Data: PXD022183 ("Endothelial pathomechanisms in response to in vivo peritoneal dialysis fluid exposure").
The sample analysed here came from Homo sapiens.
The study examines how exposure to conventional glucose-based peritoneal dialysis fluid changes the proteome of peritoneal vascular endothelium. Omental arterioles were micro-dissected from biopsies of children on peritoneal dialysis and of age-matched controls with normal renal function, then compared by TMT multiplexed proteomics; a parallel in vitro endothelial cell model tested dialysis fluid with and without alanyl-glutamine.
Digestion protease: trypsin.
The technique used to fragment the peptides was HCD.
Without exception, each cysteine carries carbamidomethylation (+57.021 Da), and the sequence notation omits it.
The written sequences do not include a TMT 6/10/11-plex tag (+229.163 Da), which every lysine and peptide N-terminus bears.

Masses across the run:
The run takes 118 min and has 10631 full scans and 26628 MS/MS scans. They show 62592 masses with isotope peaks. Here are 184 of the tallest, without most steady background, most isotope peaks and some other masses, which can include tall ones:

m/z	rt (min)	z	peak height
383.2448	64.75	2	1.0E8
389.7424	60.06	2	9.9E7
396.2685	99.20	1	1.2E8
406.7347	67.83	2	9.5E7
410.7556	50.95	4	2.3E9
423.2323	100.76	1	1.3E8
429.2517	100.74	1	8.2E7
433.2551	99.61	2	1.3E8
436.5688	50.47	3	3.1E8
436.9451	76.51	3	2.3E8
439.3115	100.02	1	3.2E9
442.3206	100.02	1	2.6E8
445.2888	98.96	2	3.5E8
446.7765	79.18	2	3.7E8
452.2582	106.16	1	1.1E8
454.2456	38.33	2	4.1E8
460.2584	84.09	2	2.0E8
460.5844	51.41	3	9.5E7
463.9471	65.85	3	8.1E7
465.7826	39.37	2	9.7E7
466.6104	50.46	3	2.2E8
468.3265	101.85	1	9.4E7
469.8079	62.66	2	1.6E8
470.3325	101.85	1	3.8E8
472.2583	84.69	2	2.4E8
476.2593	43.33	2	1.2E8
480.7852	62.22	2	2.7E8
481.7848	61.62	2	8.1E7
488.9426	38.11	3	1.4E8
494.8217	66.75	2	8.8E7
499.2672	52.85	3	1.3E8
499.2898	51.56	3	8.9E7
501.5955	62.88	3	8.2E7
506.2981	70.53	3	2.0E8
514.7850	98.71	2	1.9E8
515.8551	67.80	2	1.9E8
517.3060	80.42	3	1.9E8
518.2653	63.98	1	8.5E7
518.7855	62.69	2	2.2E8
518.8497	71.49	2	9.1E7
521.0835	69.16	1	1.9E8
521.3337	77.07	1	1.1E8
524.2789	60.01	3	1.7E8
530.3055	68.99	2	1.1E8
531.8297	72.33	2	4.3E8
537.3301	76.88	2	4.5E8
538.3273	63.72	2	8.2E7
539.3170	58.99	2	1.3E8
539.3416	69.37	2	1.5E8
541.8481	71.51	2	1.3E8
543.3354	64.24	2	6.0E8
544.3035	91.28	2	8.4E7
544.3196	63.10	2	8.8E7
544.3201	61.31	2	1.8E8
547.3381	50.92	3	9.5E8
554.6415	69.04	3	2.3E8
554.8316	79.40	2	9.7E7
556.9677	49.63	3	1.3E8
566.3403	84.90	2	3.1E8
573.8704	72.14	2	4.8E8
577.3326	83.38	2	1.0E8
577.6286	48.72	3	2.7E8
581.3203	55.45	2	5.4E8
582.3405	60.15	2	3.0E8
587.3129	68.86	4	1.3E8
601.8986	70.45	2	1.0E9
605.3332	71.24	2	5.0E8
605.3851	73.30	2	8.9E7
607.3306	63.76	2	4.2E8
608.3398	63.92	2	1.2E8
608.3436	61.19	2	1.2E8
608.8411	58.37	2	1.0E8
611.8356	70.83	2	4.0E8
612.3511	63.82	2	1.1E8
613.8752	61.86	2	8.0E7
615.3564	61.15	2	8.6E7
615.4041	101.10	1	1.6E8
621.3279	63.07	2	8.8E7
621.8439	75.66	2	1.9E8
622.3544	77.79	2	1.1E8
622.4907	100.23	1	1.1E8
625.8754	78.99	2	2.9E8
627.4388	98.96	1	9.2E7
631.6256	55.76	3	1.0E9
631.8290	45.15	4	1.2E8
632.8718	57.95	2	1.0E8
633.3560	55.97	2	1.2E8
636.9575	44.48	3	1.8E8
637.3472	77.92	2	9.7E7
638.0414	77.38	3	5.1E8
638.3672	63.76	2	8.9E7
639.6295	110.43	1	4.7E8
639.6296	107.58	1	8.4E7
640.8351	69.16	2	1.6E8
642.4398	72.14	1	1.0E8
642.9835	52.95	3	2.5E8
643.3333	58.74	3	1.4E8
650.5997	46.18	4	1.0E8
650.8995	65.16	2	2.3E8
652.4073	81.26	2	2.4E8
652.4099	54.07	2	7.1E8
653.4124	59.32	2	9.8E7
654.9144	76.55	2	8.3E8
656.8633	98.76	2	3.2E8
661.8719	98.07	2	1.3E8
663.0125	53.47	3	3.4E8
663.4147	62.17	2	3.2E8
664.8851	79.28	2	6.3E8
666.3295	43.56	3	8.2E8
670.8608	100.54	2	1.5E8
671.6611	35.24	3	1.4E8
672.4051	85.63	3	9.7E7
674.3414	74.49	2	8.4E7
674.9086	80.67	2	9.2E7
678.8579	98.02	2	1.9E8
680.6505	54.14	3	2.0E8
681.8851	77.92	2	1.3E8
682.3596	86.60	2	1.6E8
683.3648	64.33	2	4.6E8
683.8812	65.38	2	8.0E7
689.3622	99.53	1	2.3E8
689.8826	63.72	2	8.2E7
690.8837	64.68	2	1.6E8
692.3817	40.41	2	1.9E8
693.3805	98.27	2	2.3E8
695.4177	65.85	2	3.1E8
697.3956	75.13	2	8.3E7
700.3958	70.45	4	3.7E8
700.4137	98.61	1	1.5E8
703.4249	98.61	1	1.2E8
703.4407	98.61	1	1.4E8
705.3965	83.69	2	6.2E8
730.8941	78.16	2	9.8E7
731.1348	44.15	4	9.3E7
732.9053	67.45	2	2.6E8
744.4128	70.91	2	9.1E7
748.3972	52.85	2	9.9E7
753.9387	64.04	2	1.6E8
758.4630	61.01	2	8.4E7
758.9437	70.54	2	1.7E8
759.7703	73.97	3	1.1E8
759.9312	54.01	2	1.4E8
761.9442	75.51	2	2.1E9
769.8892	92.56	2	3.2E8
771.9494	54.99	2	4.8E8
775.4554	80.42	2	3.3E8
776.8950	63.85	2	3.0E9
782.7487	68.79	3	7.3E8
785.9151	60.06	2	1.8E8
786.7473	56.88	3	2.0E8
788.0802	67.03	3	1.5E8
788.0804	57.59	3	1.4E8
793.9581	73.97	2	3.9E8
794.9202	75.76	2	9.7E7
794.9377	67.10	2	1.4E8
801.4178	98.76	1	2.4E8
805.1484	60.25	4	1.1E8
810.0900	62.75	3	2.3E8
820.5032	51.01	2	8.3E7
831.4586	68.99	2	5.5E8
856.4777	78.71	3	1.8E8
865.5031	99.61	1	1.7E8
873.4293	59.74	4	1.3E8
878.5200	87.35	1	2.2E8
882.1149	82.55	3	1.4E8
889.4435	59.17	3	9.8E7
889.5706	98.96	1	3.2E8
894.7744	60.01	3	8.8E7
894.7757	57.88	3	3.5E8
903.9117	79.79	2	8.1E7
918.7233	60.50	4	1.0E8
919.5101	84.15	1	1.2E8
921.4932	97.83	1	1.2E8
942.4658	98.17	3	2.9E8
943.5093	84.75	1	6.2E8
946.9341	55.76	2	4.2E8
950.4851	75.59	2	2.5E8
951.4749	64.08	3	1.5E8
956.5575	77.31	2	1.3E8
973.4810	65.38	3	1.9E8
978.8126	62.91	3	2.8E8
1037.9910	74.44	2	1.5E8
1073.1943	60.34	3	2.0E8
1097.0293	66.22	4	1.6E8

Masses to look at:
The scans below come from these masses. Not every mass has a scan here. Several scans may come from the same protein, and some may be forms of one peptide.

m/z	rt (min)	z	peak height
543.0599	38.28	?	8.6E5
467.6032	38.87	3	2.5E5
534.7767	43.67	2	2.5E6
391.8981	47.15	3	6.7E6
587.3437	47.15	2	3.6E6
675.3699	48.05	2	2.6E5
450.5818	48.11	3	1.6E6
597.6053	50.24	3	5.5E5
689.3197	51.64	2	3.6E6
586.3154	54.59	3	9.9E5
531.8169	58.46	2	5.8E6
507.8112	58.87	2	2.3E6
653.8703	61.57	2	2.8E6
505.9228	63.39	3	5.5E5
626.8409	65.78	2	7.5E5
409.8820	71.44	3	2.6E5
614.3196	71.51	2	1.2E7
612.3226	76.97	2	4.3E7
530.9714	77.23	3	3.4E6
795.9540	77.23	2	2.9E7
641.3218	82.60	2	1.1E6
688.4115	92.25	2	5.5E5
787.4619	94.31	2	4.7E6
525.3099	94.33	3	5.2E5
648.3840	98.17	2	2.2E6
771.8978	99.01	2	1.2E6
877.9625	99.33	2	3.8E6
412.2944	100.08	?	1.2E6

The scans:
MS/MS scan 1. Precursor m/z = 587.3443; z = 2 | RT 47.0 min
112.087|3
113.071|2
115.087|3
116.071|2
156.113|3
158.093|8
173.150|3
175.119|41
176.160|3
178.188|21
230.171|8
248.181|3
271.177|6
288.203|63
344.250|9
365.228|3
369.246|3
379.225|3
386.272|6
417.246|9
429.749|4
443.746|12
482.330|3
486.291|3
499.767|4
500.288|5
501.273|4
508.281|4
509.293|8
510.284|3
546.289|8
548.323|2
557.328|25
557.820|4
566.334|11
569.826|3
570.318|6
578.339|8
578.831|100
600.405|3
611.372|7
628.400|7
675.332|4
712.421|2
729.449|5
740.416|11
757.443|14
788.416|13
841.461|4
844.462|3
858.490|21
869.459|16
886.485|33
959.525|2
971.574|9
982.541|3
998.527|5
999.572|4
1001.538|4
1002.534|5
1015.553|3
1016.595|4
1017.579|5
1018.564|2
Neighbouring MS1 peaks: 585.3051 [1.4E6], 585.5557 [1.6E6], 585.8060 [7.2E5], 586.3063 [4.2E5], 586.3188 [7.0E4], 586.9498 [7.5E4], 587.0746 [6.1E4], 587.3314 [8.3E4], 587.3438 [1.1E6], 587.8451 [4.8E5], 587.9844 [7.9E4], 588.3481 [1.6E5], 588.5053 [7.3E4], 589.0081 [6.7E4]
Marked peaks:
mz,ion
175.12,y1 +R
288.20,y2 +I
417.25,y3 +E
546.29,y4 +E
675.33,y5 +E
788.42,y6 +I
386.27,b1 +R
628.40,b3 +IE
757.44,b4 +E
379.23,b4^2
886.49,b5 +E
443.75,b5^2
999.57,b6 +I
500.29,b6^2
158.09,y1-17
271.18,y2-17
482.33,b2-17
611.37,b3-17
740.42,b4-17
869.46,b5-17
982.54,b6-17
600.41,a3
729.45,a4
858.49,a5
971.57,a6
578.34,prec-18^2
578.83,prec-17^2
112.09,imm R-17
230.17,cleaved tag
Peptide: RIEEEIR 45% or RLEEELR 25% or RLEEEIR 25%
Leucine and isoleucine cannot be told apart here.

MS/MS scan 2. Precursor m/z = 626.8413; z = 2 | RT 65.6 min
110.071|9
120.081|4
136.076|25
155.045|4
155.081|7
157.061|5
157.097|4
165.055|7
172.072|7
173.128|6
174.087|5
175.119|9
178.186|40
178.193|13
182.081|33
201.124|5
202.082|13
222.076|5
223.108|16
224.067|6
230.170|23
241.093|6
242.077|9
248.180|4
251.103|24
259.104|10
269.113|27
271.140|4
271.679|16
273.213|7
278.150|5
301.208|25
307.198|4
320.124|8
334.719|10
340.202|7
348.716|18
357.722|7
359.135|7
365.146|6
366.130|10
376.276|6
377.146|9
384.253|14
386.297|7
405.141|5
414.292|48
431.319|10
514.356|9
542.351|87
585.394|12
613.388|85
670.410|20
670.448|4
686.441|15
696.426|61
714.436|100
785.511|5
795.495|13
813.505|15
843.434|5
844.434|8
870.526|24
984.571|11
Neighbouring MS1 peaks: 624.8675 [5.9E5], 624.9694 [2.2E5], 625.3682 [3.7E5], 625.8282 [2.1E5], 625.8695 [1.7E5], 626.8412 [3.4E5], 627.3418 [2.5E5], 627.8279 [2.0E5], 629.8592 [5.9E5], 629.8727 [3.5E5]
Marked peaks:
mz,ion
182.08,y1 +Y
269.11,y2 +S
301.21,b1 +A
414.29,b2 +L
542.35,b3 +Q
613.39,b4 +A
714.44,b5 +T
813.51,b6 +V
870.53,b7 +G
984.57,b8 +N
251.10,y2-18
365.15,y3-18
366.13,y3-17
696.43,b5-18
795.50,b6-18
273.21,a1
386.30,a2
514.36,a3
585.39,a4
686.44,a5
785.51,a6
157.10,internal-VG
172.07,internal-GN
173.13,internal-TV-28
174.09,internal-NS-28
201.12,internal-TV
202.08,internal-NS
241.09,internal-GNS-18
259.10,internal-GNS
271.14,internal-VGN
136.08,imm Y
230.17,cleaved tag
Peptide: ALQATVGNSY 99%

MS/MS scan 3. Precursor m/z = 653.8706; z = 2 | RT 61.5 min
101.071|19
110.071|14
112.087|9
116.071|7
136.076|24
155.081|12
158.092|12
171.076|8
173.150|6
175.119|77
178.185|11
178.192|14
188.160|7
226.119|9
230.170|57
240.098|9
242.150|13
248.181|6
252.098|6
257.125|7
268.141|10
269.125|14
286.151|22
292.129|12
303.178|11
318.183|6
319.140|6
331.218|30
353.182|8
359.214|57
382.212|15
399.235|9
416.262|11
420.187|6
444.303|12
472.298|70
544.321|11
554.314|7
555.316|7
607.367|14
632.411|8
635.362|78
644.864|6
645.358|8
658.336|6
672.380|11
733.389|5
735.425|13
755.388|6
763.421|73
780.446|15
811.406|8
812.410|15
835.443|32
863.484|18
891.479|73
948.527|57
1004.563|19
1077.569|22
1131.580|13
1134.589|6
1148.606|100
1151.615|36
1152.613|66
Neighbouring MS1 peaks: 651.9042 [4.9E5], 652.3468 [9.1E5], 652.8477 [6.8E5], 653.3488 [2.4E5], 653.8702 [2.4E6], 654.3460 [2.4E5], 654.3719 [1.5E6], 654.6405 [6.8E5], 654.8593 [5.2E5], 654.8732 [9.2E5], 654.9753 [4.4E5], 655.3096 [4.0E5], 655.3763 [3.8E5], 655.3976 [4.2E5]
Marked peaks:
mz,ion
175.12,y1 +R
303.18,y2 +Q
416.26,y3 +L
544.32,y4 +Q
672.38,y5 +Q
835.44,y6 +Y
948.53,y7 +L
359.21,b1 +E
472.30,b2 +L
635.36,b3 +Y
763.42,b4 +Q
891.48,b5 +Q
1004.56,b6 +L
158.09,y1-17
286.15,y2-17
399.24,y3-17
331.22,a1
444.30,a2
607.37,a3
735.43,a4
863.48,a5
644.86,prec-18^2
645.36,prec-17^2
242.15,internal-QL
257.13,internal-QQ
292.13,internal-YQ
420.19,internal-YQQ
101.07,imm Q
112.09,imm R-17
136.08,imm Y
230.17,cleaved tag
Peptide: ELYQQLQR 99%

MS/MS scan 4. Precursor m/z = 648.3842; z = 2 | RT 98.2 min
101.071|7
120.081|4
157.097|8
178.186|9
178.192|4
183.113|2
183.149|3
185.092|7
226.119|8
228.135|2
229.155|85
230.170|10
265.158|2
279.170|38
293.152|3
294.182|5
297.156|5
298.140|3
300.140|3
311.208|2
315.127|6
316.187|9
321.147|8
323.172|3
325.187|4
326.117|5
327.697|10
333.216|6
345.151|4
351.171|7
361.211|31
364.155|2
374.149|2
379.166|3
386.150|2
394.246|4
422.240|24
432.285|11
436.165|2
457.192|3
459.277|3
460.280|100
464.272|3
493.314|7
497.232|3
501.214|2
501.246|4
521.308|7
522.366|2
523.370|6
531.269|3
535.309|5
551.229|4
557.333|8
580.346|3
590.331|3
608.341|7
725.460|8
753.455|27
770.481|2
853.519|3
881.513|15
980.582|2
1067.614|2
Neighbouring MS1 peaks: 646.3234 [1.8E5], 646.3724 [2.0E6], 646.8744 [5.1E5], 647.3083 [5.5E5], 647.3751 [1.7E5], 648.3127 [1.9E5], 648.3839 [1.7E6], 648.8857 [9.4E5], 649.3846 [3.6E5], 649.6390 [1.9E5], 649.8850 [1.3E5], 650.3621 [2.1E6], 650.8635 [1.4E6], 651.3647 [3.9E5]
Marked peaks:
mz,ion
229.16,y2 +PL
316.19,y3 +S
361.21,b1 +M
460.28,b2 +V
557.33,b3 +P
753.46,b5 +PV
881.51,b6 +Q
980.58,b7 +V
1067.61,b8 +S
333.22,a1
432.29,a2
725.46,a5
853.52,a6
157.10,internal-SP-28
185.09,internal-SP
228.14,internal-VQ
294.18,internal-VPP
325.19,internal-PVQ
422.24,internal-PPVQ
521.31,internal-PPVQV
608.34,internal-PPVQVS
101.07,imm Q
230.17,cleaved tag
Peptide: MVPPVQVSPL 99%

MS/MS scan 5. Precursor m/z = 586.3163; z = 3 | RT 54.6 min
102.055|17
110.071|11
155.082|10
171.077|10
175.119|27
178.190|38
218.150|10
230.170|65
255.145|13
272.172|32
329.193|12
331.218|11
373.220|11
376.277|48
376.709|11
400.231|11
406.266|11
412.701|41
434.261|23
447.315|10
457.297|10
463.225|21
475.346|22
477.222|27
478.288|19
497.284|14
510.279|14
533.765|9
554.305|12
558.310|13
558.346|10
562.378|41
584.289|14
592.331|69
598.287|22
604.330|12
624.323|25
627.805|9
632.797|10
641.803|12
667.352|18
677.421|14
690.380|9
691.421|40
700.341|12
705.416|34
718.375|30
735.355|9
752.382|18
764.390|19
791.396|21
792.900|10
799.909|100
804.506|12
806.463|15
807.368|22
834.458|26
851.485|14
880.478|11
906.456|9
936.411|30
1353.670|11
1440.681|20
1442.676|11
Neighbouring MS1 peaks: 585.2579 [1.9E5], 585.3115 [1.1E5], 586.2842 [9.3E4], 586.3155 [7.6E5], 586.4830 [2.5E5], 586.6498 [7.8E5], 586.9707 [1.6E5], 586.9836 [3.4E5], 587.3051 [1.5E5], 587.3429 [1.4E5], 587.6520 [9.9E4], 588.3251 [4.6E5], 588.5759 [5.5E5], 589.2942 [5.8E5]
Marked peaks:
mz,ion
376.28,y1 +K
475.35,y2 +V
562.38,y3 +S
691.42,y4 +E
804.51,y5 +I
412.70,b4^2
477.22,b5^2 +E
533.77,b6^2 +I
598.29,b7^2 +E
641.80,b8^2 +S
807.37,b4-17
936.41,b5-17
632.80,b8-18^2
102.06,imm E
230.17,cleaved tag
Peptide: YCRDEIESVK 99%

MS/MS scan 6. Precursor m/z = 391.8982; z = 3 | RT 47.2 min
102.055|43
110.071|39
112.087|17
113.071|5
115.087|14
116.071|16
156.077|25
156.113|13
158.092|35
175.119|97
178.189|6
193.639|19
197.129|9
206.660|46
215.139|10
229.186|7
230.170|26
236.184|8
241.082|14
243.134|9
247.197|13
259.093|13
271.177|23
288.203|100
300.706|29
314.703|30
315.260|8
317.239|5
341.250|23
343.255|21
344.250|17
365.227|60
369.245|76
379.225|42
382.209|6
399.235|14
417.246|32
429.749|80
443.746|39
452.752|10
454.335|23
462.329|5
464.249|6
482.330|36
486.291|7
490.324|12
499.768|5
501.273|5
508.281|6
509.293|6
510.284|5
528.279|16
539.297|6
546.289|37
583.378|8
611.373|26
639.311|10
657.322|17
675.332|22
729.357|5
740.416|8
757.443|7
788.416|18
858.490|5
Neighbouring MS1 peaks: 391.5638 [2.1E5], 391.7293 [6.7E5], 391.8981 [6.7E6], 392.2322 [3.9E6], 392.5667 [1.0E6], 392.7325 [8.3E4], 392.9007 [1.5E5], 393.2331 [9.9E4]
Marked peaks:
mz,ion
175.12,y1 +R
288.20,y2 +I
417.25,y3 +E
546.29,y4 +E
675.33,y5 +E
788.42,y6 +I
193.64,b1^2 +R
314.70,b3^2 +IE
757.44,b4 +E
379.23,b4^2
443.75,b5^2 +E
158.09,y1-17
271.18,y2-17
399.24,y3-18
528.28,y4-18
657.32,y5-18
482.33,b2-17
611.37,b3-17
740.42,b4-17
215.14,internal-IE-28
241.08,internal-EE-18
243.13,internal-IE
259.09,internal-EE
102.06,imm E
112.09,imm R-17
230.17,cleaved tag
Peptide: RIEEEIR 45% or RLEEELR 25% or RLEEEIR 25%
Leucine and isoleucine cannot be told apart here.

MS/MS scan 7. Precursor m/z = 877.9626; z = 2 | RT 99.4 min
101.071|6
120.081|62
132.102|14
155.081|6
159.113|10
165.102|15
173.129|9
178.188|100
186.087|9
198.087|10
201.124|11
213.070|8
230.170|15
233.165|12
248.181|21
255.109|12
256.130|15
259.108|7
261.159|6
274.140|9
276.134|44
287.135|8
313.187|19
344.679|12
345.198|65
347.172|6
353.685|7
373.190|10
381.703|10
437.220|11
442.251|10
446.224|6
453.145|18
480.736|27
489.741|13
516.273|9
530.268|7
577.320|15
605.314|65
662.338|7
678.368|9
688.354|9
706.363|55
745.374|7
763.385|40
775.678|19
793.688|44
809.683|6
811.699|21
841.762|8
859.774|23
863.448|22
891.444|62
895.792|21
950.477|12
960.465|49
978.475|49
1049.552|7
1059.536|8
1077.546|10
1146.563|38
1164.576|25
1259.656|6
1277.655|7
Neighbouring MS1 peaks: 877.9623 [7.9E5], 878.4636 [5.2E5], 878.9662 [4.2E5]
Marked peaks:
mz,ion
132.10,y1 +L
345.20,b1 +D
442.25,b2 +P
605.31,b3 +Y
706.36,b4 +T
763.39,b5 +G
891.44,b6 +Q
978.48,b7 +S
1077.55,b8 +V
1164.58,b9 +S
1277.66,b10 +L
313.19,y3-18
688.35,b4-18
745.37,b5-18
960.47,b7-18
1059.54,b8-18
1146.56,b9-18
1259.66,b10-18
577.32,a3
678.37,a4
863.45,a6
950.48,a7
1049.55,a8
173.13,internal-SL-28
186.09,internal-GQ
201.12,internal-SL
233.17,internal-LF-28
256.13,internal-SVS-18
261.16,internal-LF
274.14,internal-SVS
276.13,internal-FQ
287.14,internal-TGQ
347.17,internal-FQA
101.07,imm Q
120.08,imm F
230.17,cleaved tag
Peptide: DPYTGQSVSLFQAL 99%

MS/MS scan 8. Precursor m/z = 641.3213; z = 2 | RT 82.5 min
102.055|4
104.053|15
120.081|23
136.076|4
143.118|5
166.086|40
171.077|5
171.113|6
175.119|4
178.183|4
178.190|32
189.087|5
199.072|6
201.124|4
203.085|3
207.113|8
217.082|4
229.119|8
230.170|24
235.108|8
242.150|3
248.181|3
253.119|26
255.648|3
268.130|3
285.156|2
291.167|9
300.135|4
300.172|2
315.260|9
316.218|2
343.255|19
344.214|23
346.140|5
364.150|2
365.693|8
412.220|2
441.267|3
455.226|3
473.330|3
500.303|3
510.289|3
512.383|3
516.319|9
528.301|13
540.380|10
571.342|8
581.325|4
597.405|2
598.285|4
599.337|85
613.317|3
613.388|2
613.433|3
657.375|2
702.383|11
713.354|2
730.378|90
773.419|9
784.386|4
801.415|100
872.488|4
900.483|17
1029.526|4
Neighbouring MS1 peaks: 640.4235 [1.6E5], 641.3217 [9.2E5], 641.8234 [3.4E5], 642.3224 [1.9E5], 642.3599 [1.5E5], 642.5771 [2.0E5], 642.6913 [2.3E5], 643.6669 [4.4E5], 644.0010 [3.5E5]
Marked peaks:
mz,ion
166.09,y1 +F
253.12,y2 +S
344.21,b1 +N
441.27,b2 +P
528.30,b3 +S
599.34,b4 +A
730.38,b5 +M
801.42,b6 +A
900.48,b7 +V
1029.53,b8 +E
235.11,y2-18
364.15,y3-18
510.29,b3-18
581.33,b4-18
713.35,b5-17
784.39,b6-17
316.22,a1
500.30,a3
571.34,a4
702.38,a5
773.42,a6
872.49,a7
143.12,internal-AV-28
171.11,internal-AV
189.09,internal-ES-28
199.07,internal-ES-18
201.12,internal-VE-28
203.09,internal-AM
217.08,internal-ES
229.12,internal-VE
102.06,imm E
104.05,imm M
120.08,imm F
230.17,cleaved tag
Peptide: NPSAMAVESF 99%

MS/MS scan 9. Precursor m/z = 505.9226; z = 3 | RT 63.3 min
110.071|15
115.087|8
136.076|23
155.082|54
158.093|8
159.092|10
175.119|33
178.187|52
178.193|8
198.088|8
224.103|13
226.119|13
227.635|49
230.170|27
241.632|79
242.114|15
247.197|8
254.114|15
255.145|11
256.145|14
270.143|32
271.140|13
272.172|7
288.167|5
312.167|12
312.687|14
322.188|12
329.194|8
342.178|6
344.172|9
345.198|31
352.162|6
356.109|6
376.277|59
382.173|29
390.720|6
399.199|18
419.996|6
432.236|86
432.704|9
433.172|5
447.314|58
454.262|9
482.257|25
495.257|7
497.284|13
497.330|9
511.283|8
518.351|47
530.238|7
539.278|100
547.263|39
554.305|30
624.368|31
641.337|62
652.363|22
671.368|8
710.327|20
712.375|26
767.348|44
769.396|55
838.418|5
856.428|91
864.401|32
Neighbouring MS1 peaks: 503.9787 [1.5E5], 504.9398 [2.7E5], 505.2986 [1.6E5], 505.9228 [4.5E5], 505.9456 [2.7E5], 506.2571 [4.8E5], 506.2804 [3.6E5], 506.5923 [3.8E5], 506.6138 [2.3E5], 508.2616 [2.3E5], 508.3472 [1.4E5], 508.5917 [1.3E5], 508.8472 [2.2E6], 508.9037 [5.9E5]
Marked peaks:
mz,ion
175.12,y1 +R
432.24,y3 +AW
547.26,y4 +N[Deamidated]
710.33,y5 +Y
767.35,y6 +G
864.40,y7 +P
432.70,y7^2
345.20,b1 +D
482.26,b2 +H
241.63,b2^2
539.28,b3 +G
270.14,b3^2
652.36,b4 +L
158.09,y1-17
344.17,y2-17
530.24,y4-17
454.26,a2
511.28,a3
624.37,a4
155.08,internal-PG
433.17,internal-PGYN[Deamidated]
110.07,imm H
136.08,imm Y
159.09,imm W
230.17,cleaved tag
Peptide: DHGLPGYN[Deamidated]AWR 99%

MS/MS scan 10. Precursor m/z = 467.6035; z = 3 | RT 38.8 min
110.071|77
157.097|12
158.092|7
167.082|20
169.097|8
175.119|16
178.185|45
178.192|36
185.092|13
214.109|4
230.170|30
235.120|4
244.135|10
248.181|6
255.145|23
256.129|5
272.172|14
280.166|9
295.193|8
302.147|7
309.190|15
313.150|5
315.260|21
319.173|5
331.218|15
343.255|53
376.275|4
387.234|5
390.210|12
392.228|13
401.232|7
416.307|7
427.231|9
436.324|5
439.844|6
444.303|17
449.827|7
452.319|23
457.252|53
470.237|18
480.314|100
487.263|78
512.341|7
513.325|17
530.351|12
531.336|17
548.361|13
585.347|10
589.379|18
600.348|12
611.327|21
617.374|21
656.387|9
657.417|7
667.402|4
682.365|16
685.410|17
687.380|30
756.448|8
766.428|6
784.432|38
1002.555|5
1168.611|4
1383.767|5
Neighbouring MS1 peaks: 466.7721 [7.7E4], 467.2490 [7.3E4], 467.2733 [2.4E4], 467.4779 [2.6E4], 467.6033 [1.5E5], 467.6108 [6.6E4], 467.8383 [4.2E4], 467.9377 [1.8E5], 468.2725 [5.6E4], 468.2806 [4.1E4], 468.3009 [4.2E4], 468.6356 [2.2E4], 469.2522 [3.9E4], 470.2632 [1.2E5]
Marked peaks:
mz,ion
175.12,y1 +R
319.17,y3 +SG
390.21,y4 +A
487.26,y5 +P
244.14,y5^2
600.35,y6 +L
687.38,y7 +S
784.43,y8 +P
343.26,b1 +I
480.31,b2 +H
617.37,b3 +H
309.19,b3^2
401.23,b5^2 +PS
158.09,y1-17
302.15,y3-17
470.24,y5-17
766.43,y8-18
392.23,b5-18^2
315.26,a1
452.32,a2
589.38,a3
157.10,internal-PS-28
167.08,internal-PS-18
169.10,internal-PA
185.09,internal-PS
235.12,internal-HP
256.13,internal-PAS
313.15,internal-PASG
110.07,imm H
230.17,cleaved tag
Peptide: IHHPSLPASGR 99%

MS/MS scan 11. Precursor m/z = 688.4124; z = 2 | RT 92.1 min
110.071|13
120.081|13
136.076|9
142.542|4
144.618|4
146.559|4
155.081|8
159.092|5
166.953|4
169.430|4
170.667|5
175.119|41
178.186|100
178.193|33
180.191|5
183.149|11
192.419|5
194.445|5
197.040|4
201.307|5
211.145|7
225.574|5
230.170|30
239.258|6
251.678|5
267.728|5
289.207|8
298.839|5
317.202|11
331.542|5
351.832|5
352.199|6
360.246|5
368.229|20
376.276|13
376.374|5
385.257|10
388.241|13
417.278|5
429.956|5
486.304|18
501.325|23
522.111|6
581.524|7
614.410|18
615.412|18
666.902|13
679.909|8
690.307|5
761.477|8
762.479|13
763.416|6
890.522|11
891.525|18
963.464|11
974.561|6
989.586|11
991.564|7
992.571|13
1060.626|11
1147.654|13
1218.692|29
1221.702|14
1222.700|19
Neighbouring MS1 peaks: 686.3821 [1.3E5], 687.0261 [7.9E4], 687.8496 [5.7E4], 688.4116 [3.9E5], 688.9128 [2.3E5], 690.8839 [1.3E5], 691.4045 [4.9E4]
Marked peaks:
mz,ion
175.12,y1 +R
385.26,y3 +PL
486.30,y4 +T
317.20,b1 +S
388.24,b2 +A
501.33,b3 +I
614.41,b4 +I
761.48,b5 +F
890.52,b6 +E
991.56,b7 +T
368.23,y3-17
289.21,a1
360.25,a2
120.08,imm F
230.17,cleaved tag
Peptide: SAIIFETPLR 99%

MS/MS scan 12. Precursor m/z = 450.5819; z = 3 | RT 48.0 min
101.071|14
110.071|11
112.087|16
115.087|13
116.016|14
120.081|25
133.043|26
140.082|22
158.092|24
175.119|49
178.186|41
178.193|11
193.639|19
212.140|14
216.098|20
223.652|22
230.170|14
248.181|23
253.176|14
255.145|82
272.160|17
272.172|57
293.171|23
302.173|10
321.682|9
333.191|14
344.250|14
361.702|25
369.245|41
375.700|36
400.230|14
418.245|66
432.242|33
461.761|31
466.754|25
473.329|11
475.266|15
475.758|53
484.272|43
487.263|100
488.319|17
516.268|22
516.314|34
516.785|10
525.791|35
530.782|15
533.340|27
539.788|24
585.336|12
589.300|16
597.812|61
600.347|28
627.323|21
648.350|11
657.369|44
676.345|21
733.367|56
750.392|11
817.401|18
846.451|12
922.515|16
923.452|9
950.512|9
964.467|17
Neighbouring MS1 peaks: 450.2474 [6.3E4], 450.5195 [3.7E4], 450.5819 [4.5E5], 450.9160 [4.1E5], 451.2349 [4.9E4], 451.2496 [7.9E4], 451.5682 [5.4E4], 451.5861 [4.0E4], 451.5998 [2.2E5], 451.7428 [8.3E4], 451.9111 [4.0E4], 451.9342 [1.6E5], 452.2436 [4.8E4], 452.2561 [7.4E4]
Marked peaks:
mz,ion
175.12,y1 +R
272.17,y2 +P
400.23,y3 +Q
487.26,y4 +S
600.35,y5 +L
657.37,y6 +G
817.40,y7 +C
964.47,y8 +F
193.64,b1^2 +R
533.34,b2 +F
750.39,b4 +CG
375.70,b4^2
432.24,b5^2 +L
950.51,b6 +S
475.76,b6^2
539.79,b7^2 +Q
158.09,y1-17
255.15,y2-17
516.31,b2-17
676.35,b3-17
733.37,b4-17
846.45,b5-17
466.75,b6-18^2
530.78,b7-18^2
922.52,a6
216.10,internal-SQ
101.07,imm Q
112.09,imm R-17
120.08,imm F
133.04,imm C(cam)
230.17,cleaved tag
Peptide: RFCGLSQPR 99%

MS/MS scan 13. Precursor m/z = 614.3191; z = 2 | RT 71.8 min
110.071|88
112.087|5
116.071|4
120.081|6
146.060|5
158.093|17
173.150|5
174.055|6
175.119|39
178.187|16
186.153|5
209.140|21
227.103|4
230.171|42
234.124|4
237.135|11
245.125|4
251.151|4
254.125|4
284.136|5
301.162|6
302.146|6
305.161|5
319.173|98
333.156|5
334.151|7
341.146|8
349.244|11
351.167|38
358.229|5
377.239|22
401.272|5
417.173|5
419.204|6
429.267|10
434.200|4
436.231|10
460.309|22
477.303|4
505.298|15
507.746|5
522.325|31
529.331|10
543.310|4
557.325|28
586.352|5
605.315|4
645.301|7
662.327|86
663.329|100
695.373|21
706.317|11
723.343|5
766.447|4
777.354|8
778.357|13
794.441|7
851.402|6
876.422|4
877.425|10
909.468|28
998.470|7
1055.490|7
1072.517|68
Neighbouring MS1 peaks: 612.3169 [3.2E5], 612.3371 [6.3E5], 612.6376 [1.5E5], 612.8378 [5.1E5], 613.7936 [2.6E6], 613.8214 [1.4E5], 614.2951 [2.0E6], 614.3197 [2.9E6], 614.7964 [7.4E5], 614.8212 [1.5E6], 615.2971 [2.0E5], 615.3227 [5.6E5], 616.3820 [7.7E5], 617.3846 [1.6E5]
Marked peaks:
mz,ion
175.12,y1 +R
319.17,y3 +GS
434.20,y4 +D
723.34,y6 +W[Trp->Kynurenin]V
851.40,y7 +Q
377.24,b1 +F
505.30,b2 +Q
695.37,b3 +W[Trp->Kynurenin]
794.44,b4 +V
909.47,b5 +D
158.09,y1-17
245.13,y2-17
301.16,y3-18
302.15,y3-17
417.17,y4-17
706.32,y6-17
349.24,a1
477.30,a2
766.45,a4
605.32,prec-18^2
112.09,imm R-17
120.08,imm F
230.17,cleaved tag
Peptide: FQW[Trp->Kynurenin]VDGSR 90%

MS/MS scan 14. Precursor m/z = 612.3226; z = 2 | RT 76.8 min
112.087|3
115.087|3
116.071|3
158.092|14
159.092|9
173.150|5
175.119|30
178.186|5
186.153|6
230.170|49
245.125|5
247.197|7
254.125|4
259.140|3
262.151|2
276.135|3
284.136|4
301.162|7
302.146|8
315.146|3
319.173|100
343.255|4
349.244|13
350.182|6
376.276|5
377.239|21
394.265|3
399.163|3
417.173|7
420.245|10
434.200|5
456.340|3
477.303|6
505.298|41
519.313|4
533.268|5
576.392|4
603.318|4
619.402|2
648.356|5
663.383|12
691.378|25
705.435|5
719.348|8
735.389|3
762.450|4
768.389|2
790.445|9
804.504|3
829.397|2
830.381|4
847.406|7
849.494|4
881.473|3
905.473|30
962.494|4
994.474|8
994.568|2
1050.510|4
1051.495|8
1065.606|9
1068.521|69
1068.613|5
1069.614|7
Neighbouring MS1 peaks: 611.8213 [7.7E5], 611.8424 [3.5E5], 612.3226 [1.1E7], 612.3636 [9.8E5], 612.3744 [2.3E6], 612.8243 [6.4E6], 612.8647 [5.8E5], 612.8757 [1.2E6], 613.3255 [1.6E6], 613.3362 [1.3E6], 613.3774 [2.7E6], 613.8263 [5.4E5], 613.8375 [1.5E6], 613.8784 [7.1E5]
Compared with scan 13, this peptide measures about 3.99 Da lighter. Recurring here: that scan's b1, b2, y1, y3 and y4. Shifted by that mass: scan 13's b3 to 691.38, b4 to 790.45, b5 to 905.47, y6 to 719.35, y7 to 847.41.
Marked peaks:
mz,ion
175.12,y1 +R
262.15,y2 +S
319.17,y3 +G
434.20,y4 +D
533.27,y5 +V
719.35,y6 +W
847.41,y7 +Q
377.24,b1 +F
505.30,b2 +Q
691.38,b3 +W
790.45,b4 +V
905.47,b5 +D
962.49,b6 +G
158.09,y1-17
245.13,y2-17
301.16,y3-18
302.15,y3-17
417.17,y4-17
829.40,y7-18
830.38,y7-17
349.24,a1
477.30,a2
663.38,a3
762.45,a4
603.32,prec-18^2
315.15,internal-QW
112.09,imm R-17
159.09,imm W
230.17,cleaved tag
Peptide: FQWVDGSR 99%

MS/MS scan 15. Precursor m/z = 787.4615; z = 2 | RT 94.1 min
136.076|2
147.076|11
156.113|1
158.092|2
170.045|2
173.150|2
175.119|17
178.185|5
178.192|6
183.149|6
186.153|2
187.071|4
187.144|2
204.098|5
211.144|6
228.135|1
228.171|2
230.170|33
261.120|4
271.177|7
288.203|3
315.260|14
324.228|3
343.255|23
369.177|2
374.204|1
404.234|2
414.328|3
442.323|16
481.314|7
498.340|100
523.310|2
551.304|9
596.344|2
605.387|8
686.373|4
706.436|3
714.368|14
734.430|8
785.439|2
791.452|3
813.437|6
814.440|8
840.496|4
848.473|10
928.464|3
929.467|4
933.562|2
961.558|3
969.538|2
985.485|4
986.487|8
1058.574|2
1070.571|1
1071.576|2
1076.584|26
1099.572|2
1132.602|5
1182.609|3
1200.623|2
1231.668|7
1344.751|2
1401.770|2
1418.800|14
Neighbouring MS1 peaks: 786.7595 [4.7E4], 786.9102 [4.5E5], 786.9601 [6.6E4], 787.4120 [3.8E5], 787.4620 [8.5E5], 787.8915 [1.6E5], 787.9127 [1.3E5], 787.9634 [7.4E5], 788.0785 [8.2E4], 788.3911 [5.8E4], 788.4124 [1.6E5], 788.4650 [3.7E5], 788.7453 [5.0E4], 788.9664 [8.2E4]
Marked peaks:
mz,ion
175.12,y1 +R
288.20,y2 +L
498.34,y4 +PI
840.50,y8
969.54,y9 +E
1132.60,y10 +Y
1231.67,y11 +V
343.26,b1 +I
442.32,b2 +V
605.39,b3 +Y
734.43,b4 +E
791.45,b5 +G
848.47,b6 +G
961.56,b7 +I
1076.58,b8 +D
158.09,y1-17
271.18,y2-17
481.31,y4-17
596.34,y5-17
1058.57,b8-18
315.26,a1
414.33,a2
706.44,a4
933.56,a7
183.15,internal-PI-28
187.07,internal-EG
211.14,internal-PI
228.14,internal-GGI
324.23,internal-PIL
136.08,imm Y
230.17,cleaved tag
Peptide: IVYEGGIDPILR 99%

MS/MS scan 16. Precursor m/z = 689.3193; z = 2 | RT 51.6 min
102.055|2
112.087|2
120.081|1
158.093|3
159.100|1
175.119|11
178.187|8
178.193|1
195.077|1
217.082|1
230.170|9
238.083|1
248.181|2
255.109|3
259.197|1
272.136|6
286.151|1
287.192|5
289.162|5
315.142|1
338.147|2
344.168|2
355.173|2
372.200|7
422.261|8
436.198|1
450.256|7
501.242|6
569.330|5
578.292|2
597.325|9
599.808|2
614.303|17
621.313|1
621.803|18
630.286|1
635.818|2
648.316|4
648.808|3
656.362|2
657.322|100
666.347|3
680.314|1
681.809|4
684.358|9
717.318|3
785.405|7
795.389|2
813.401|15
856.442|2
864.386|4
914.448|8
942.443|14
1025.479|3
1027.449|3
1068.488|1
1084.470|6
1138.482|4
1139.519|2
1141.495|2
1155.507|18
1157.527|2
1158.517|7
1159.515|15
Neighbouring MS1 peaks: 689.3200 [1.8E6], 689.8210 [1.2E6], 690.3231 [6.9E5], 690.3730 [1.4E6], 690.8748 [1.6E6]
Marked peaks:
mz,ion
175.12,y1 +R
289.16,y2 +N
436.20,y3 +M[Oxidation]
287.19,b1 +G
450.26,b2 +Y
597.33,b3 +F
684.36,b4 +S
813.40,b5 +E
942.44,b6 +E
158.09,y1-17
272.14,y2-17
372.20,y3-64
501.24,y4-64
630.29,y5-64
717.32,y6-64
864.39,y7-64
1027.45,y8-64
666.35,b4-18
795.39,b5-18
1025.48,b7-64
1139.52,b8-64
259.20,a1
422.26,a2
569.33,a3
656.36,a4
785.41,a5
914.45,a6
657.32,prec-64^2
680.31,prec-18^2
102.06,imm E
112.09,imm R-17
120.08,imm F
230.17,cleaved tag
Peptide: GYFSEEM[Oxidation]NR 99%

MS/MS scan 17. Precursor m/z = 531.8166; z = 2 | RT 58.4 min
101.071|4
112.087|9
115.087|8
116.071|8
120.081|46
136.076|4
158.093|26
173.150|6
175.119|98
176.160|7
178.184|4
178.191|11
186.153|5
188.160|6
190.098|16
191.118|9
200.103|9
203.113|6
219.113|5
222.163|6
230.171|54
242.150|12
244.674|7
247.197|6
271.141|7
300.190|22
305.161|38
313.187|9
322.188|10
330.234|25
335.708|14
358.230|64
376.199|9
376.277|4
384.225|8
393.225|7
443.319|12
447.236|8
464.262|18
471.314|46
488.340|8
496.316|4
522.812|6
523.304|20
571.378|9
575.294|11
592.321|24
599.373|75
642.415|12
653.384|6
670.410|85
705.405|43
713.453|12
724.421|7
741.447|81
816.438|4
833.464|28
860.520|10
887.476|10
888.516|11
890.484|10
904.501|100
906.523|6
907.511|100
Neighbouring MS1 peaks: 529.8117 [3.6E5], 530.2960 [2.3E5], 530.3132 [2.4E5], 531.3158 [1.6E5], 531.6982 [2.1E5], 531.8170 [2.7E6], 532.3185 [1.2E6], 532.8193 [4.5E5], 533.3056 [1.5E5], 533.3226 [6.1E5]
Marked peaks:
mz,ion
175.12,y1 +R
322.19,y2 +F
393.23,y3 +A
464.26,y4 +A
592.32,y5 +Q
705.41,y6 +L
358.23,b2 +GA
471.31,b3 +L
599.37,b4 +Q
670.41,b5 +A
741.45,b6 +A
888.52,b7 +F
158.09,y1-17
305.16,y2-17
376.20,y3-17
447.24,y4-17
575.29,y5-17
653.38,b5-17
724.42,b6-17
330.23,a2
443.32,a3
571.38,a4
642.42,a5
713.45,a6
860.52,a7
522.81,prec-18^2
523.30,prec-17^2
191.12,internal-AF-28
200.10,internal-QA
219.11,internal-AF
242.15,internal-LQ
271.14,internal-QAA
313.19,internal-ALQ
384.23,internal-ALQA
101.07,imm Q
112.09,imm R-17
120.08,imm F
230.17,cleaved tag
Peptide: GALQAAFR 99%

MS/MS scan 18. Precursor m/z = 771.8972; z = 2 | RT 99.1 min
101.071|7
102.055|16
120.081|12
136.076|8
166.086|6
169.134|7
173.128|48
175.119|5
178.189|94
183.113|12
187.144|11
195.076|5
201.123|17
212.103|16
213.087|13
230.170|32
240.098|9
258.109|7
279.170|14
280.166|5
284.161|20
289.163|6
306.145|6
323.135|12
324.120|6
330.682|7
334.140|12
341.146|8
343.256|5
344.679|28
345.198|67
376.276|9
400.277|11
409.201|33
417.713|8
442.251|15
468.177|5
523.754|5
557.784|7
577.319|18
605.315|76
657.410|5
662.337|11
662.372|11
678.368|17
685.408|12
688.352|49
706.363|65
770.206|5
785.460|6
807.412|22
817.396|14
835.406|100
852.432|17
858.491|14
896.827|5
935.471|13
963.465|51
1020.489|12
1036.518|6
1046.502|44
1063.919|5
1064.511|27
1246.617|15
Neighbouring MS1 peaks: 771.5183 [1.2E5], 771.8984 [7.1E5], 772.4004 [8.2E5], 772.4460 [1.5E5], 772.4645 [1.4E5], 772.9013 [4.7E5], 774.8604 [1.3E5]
Marked peaks:
mz,ion
166.09,y1 +F
279.17,y2 +L
345.20,b1 +D
442.25,b2 +P
605.32,b3 +Y
706.36,b4 +T
835.41,b5 +E
963.47,b6 +Q
1064.51,b7 +T
688.35,b4-18
817.40,b5-18
1046.50,b7-18
1246.62,b9-18
577.32,a3
678.37,a4
807.41,a5
935.47,a6
1036.52,a7
173.13,internal-IS-28
183.11,internal-IS-18
201.12,internal-IS
240.10,internal-EQ-18
258.11,internal-EQ
101.07,imm Q
102.06,imm E
120.08,imm F
136.08,imm Y
230.17,cleaved tag
Peptide: DPYTEQTISLF 99%

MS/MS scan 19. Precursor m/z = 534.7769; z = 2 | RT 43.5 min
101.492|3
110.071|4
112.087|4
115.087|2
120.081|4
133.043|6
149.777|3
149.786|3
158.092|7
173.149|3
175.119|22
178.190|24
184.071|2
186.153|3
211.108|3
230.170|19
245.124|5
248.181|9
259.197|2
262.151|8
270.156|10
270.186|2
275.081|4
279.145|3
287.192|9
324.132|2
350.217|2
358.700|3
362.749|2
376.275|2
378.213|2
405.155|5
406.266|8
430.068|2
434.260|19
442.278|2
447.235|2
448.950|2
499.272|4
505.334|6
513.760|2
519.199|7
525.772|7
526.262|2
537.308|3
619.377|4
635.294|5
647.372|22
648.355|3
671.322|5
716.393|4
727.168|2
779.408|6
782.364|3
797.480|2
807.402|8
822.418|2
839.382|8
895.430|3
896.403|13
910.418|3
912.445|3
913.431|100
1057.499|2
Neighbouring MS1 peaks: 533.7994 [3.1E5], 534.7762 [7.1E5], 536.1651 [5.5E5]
Marked peaks:
mz,ion
175.12,y1 +R
262.15,y2 +S
635.29,y5 +VNC
782.36,y6 +F
287.19,b1 +G
434.26,b2 +F
647.37,b4 +VN
807.40,b5 +C
158.09,y1-17
245.12,y2-17
405.16,y3-17
519.20,y4-17
259.20,a1
406.27,a2
505.33,a3
619.38,a4
779.41,a5
525.77,prec-18^2
526.26,prec-17^2
112.09,imm R-17
120.08,imm F
133.04,imm C(cam)
230.17,cleaved tag
Peptide: GFVNCSR 95%

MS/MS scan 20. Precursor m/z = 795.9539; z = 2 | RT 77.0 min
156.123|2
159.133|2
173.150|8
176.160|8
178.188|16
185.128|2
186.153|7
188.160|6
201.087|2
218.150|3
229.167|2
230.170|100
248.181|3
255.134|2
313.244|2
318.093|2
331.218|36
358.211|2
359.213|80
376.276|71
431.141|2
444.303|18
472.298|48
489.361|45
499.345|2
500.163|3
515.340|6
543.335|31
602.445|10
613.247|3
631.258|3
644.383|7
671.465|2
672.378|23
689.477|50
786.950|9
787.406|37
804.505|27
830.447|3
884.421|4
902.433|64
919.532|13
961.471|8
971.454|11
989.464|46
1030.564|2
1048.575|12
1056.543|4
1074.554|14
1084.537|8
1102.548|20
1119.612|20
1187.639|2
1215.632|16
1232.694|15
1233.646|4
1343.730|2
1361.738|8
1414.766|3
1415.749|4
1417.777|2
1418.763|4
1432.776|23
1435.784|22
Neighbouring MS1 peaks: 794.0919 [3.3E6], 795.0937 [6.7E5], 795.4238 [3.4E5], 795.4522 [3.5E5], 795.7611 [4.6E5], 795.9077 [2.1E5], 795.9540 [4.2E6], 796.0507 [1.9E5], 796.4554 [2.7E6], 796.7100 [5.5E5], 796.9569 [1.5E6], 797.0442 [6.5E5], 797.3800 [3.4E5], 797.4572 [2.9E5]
Marked peaks:
mz,ion
376.28,y1 +K
489.36,y2 +L
602.45,y3 +I
689.48,y4 +S
804.51,y5 +D
919.53,y6 +D
1048.58,y7 +E
1119.61,y8 +A
1232.69,y9 +L
359.21,b1 +E
472.30,b2 +L
543.34,b3 +A
672.38,b4 +E
787.41,b5 +D
902.43,b6 +D
989.46,b7 +S
1102.55,b8 +I
1215.63,b9 +L
671.47,y4-18
1030.56,y7-18
884.42,b6-18
971.45,b7-18
1084.54,b8-18
331.22,a1
444.30,a2
515.34,a3
644.38,a4
961.47,a7
1074.55,a8
1187.64,a9
786.95,prec-18^2
185.13,internal-LA
201.09,internal-AE
318.09,internal-DDS
431.14,internal-AEDD
230.17,cleaved tag
Peptide: ELAEDDSILK 99%

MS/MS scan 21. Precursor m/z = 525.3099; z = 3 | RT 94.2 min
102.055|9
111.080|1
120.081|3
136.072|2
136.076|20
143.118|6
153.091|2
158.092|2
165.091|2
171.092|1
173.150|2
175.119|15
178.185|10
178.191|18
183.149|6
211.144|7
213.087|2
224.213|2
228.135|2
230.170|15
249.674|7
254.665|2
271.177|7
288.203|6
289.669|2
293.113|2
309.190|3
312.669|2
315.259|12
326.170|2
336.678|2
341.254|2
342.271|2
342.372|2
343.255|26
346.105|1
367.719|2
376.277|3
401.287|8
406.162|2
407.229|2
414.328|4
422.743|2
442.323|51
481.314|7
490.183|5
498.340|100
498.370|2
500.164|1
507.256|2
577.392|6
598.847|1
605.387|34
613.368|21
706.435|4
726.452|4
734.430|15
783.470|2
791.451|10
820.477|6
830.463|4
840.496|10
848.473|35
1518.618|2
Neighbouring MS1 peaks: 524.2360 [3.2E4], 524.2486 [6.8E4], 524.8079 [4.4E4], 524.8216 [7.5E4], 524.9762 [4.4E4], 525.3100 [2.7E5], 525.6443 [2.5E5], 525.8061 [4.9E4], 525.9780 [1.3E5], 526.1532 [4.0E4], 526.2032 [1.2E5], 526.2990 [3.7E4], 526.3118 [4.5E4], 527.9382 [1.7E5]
Same neutral mass as scan 15, at another charge and at about the same time. Shared peaks include scan 15's b3, b4, b5, b6, y1, y2, y4 and y8.
Marked peaks:
mz,ion
175.12,y1 +R
288.20,y2 +L
401.29,y3 +I
498.34,y4 +P
249.67,y4^2
613.37,y5 +D
726.45,y6 +I
783.47,y7 +G
840.50,y8 +G
343.26,b1 +I
442.32,b2 +V
605.39,b3 +Y
734.43,b4 +E
791.45,b5 +G
848.47,b6 +G
158.09,y1-17
271.18,y2-17
481.31,y4-17
830.46,b6-18
315.26,a1
414.33,a2
577.39,a3
706.44,a4
820.48,a6
183.15,internal-PI-28
211.14,internal-PI
213.09,internal-DP
228.14,internal-GGI
293.11,internal-YE
326.17,internal-IDP
102.06,imm E
136.08,imm Y
230.17,cleaved tag
Peptide: IVYEGGIDPILR 99%

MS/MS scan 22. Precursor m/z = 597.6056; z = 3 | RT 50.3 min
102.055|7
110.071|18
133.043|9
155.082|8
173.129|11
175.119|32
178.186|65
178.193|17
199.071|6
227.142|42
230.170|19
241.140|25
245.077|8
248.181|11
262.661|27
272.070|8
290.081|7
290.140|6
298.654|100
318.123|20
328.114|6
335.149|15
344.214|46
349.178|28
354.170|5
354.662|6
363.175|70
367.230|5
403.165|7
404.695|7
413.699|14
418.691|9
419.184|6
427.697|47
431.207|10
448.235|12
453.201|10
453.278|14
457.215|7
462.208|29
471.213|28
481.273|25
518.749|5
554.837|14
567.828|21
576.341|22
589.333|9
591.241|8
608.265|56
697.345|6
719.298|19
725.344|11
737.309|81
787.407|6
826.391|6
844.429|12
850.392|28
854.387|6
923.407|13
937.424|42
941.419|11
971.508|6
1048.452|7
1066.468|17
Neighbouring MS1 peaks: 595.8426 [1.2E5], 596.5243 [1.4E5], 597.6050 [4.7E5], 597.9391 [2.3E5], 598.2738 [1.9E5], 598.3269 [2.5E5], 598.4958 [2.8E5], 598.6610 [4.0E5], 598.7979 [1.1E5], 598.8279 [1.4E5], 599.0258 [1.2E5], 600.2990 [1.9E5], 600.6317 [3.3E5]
Marked peaks:
mz,ion
175.12,y1 +R
335.15,y2 +C
448.24,y3 +L
608.27,y4 +C
737.31,y5 +E
850.39,y6 +L
937.42,y7 +S
1066.47,y8 +E
344.21,b1 +N
481.27,b2 +H
241.14,b2^2
298.65,b3^2 +D
725.34,b4 +E
363.18,b4^2
854.39,b5 +E
427.70,b5^2
941.42,b6 +S
471.21,b6^2
318.12,y2-17
431.21,y3-17
591.24,y4-17
719.30,y5-18
1048.45,y8-18
290.14,b3-17^2
354.17,b4-18^2
354.66,b4-17^2
418.69,b5-18^2
419.18,b5-17^2
923.41,b6-18
462.21,b6-18^2
518.75,b7-18^2
453.28,a2
697.35,a4
826.39,a5
245.08,internal-DE
272.07,internal-EC-18
290.08,internal-EC
403.17,internal-LEC
102.06,imm E
110.07,imm H
133.04,imm C(cam)
230.17,cleaved tag
Peptide: NHDEESLECLCR 99%

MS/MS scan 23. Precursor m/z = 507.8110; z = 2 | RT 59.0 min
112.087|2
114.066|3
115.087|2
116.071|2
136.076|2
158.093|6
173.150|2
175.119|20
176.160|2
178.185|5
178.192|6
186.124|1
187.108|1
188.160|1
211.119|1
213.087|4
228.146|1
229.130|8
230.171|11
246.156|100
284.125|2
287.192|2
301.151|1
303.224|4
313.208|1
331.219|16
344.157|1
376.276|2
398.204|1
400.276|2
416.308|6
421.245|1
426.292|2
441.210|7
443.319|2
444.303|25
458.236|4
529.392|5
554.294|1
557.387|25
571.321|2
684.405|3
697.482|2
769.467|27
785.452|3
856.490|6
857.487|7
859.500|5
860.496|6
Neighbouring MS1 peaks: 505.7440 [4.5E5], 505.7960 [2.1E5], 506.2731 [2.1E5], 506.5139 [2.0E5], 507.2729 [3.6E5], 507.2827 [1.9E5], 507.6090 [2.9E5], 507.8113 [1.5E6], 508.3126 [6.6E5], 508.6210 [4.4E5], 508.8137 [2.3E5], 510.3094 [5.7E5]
Marked peaks:
mz,ion
175.12,y1 +R
246.16,y2 +A
458.24,y4 +PD
571.32,y5 +L
684.41,y6 +I
331.22,b1 +T
444.30,b2 +I
557.39,b3 +L
769.47,b5 +PD
158.09,y1-17
228.15,y2-18
229.13,y2-17
344.16,y3-17
441.21,y4-17
554.29,y5-17
426.29,b2-18
303.22,a1
416.31,a2
529.39,a3
213.09,internal-PD
284.13,internal-PDA
112.09,imm R-17
230.17,cleaved tag
Peptide: TILPDAR 98%

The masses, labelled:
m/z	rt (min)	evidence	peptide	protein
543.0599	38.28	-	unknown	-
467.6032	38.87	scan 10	IHHPSLPASGR	TAPBP
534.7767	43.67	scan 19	GFVNCSR	EPX
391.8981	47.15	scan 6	RIEEEIR (I or L uncertain)	PLEC (or a close relative)
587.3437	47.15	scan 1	RIEEEIR (I or L uncertain)	PLEC (or a close relative)
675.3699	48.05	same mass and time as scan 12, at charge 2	RFCGLSQPR	EPX
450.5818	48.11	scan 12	RFCGLSQPR	EPX
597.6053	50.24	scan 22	NHDEESLECLCR	EIF4G1 (or a close relative)
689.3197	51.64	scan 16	GYFSEEM[Oxidation]NR	PLEC
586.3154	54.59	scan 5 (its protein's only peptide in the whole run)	YCRDEIESVK	ITGB3 (rests on one peptide)
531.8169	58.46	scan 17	GALQAAFR	TAPBP
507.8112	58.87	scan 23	TILPDAR	LAMP1
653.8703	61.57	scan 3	ELYQQLQR	PLEC
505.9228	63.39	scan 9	DHGLPGYN[Deamidated]AWR	EPX (or a close relative)
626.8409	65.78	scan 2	ALQATVGNSY	LAMP1
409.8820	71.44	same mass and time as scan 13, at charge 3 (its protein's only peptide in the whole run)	FQW[Trp->Kynurenin]VDGSR	PRG2 (rests on one peptide)
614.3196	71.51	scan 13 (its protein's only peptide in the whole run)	FQW[Trp->Kynurenin]VDGSR	PRG2 (rests on one peptide)
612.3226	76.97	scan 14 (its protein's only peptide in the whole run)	FQWVDGSR	PRG2 (rests on one peptide)
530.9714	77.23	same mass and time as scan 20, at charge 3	ELAEDDSILK	ATP5ME
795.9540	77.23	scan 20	ELAEDDSILK	ATP5ME
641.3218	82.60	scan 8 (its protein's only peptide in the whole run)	NPSAMAVESF	TMEM43 (rests on one peptide)
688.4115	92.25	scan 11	SAIIFETPLR	EIF4G1
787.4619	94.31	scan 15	IVYEGGIDPILR	EPX
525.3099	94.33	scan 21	IVYEGGIDPILR	EPX
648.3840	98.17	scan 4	MVPPVQVSPL	ATP5ME
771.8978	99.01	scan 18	DPYTEQTISLF	PLEC
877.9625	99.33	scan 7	DPYTGQSVSLFQAL	PLEC
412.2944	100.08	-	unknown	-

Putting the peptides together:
- Scans 1, 3, 6, 7, 16 and 18: 5 peptides of Plectin (PLEC, Q15149). These scans cover residues 1586-1592, 3132-3139, 3244-3257, 3629-3637 and 3910-3920 of its 4684 residues. 1 of the peptides could also come from a close relative.
- Scans 2 and 23: 2 peptides of Lysosome-associated membrane glycoprotein 1 (LAMP1, P11279). These scans cover residues 308-314 and 327-336 of its 417 residues.
- Scans 4 and 20: 2 peptides of ATP synthase F(0) complex subunit e, mitochondrial (ATP5ME, P56385). These scans cover residues 1-10 and 60-69 of its 69 residues.
- Scans 9, 12, 15, 19 and 21: 4 peptides of Eosinophil peroxidase (EPX, P11678). These scans cover residues 509-520, 565-584 and 697-703 of its 715 residues. 1 of the peptides could also come from a close relative.
- Scans 10 and 17: 2 peptides of Tapasin (TAPBP, O15533). These scans cover residues 73-80 and 384-394 of its 448 residues.
- Scans 11 and 22: 2 peptides of Eukaryotic translation initiation factor 4 gamma 1 (EIF4G1, Q04637). These scans cover residues 926-937 and 1489-1498 of its 1599 residues. 1 of the peptides could also come from a close relative.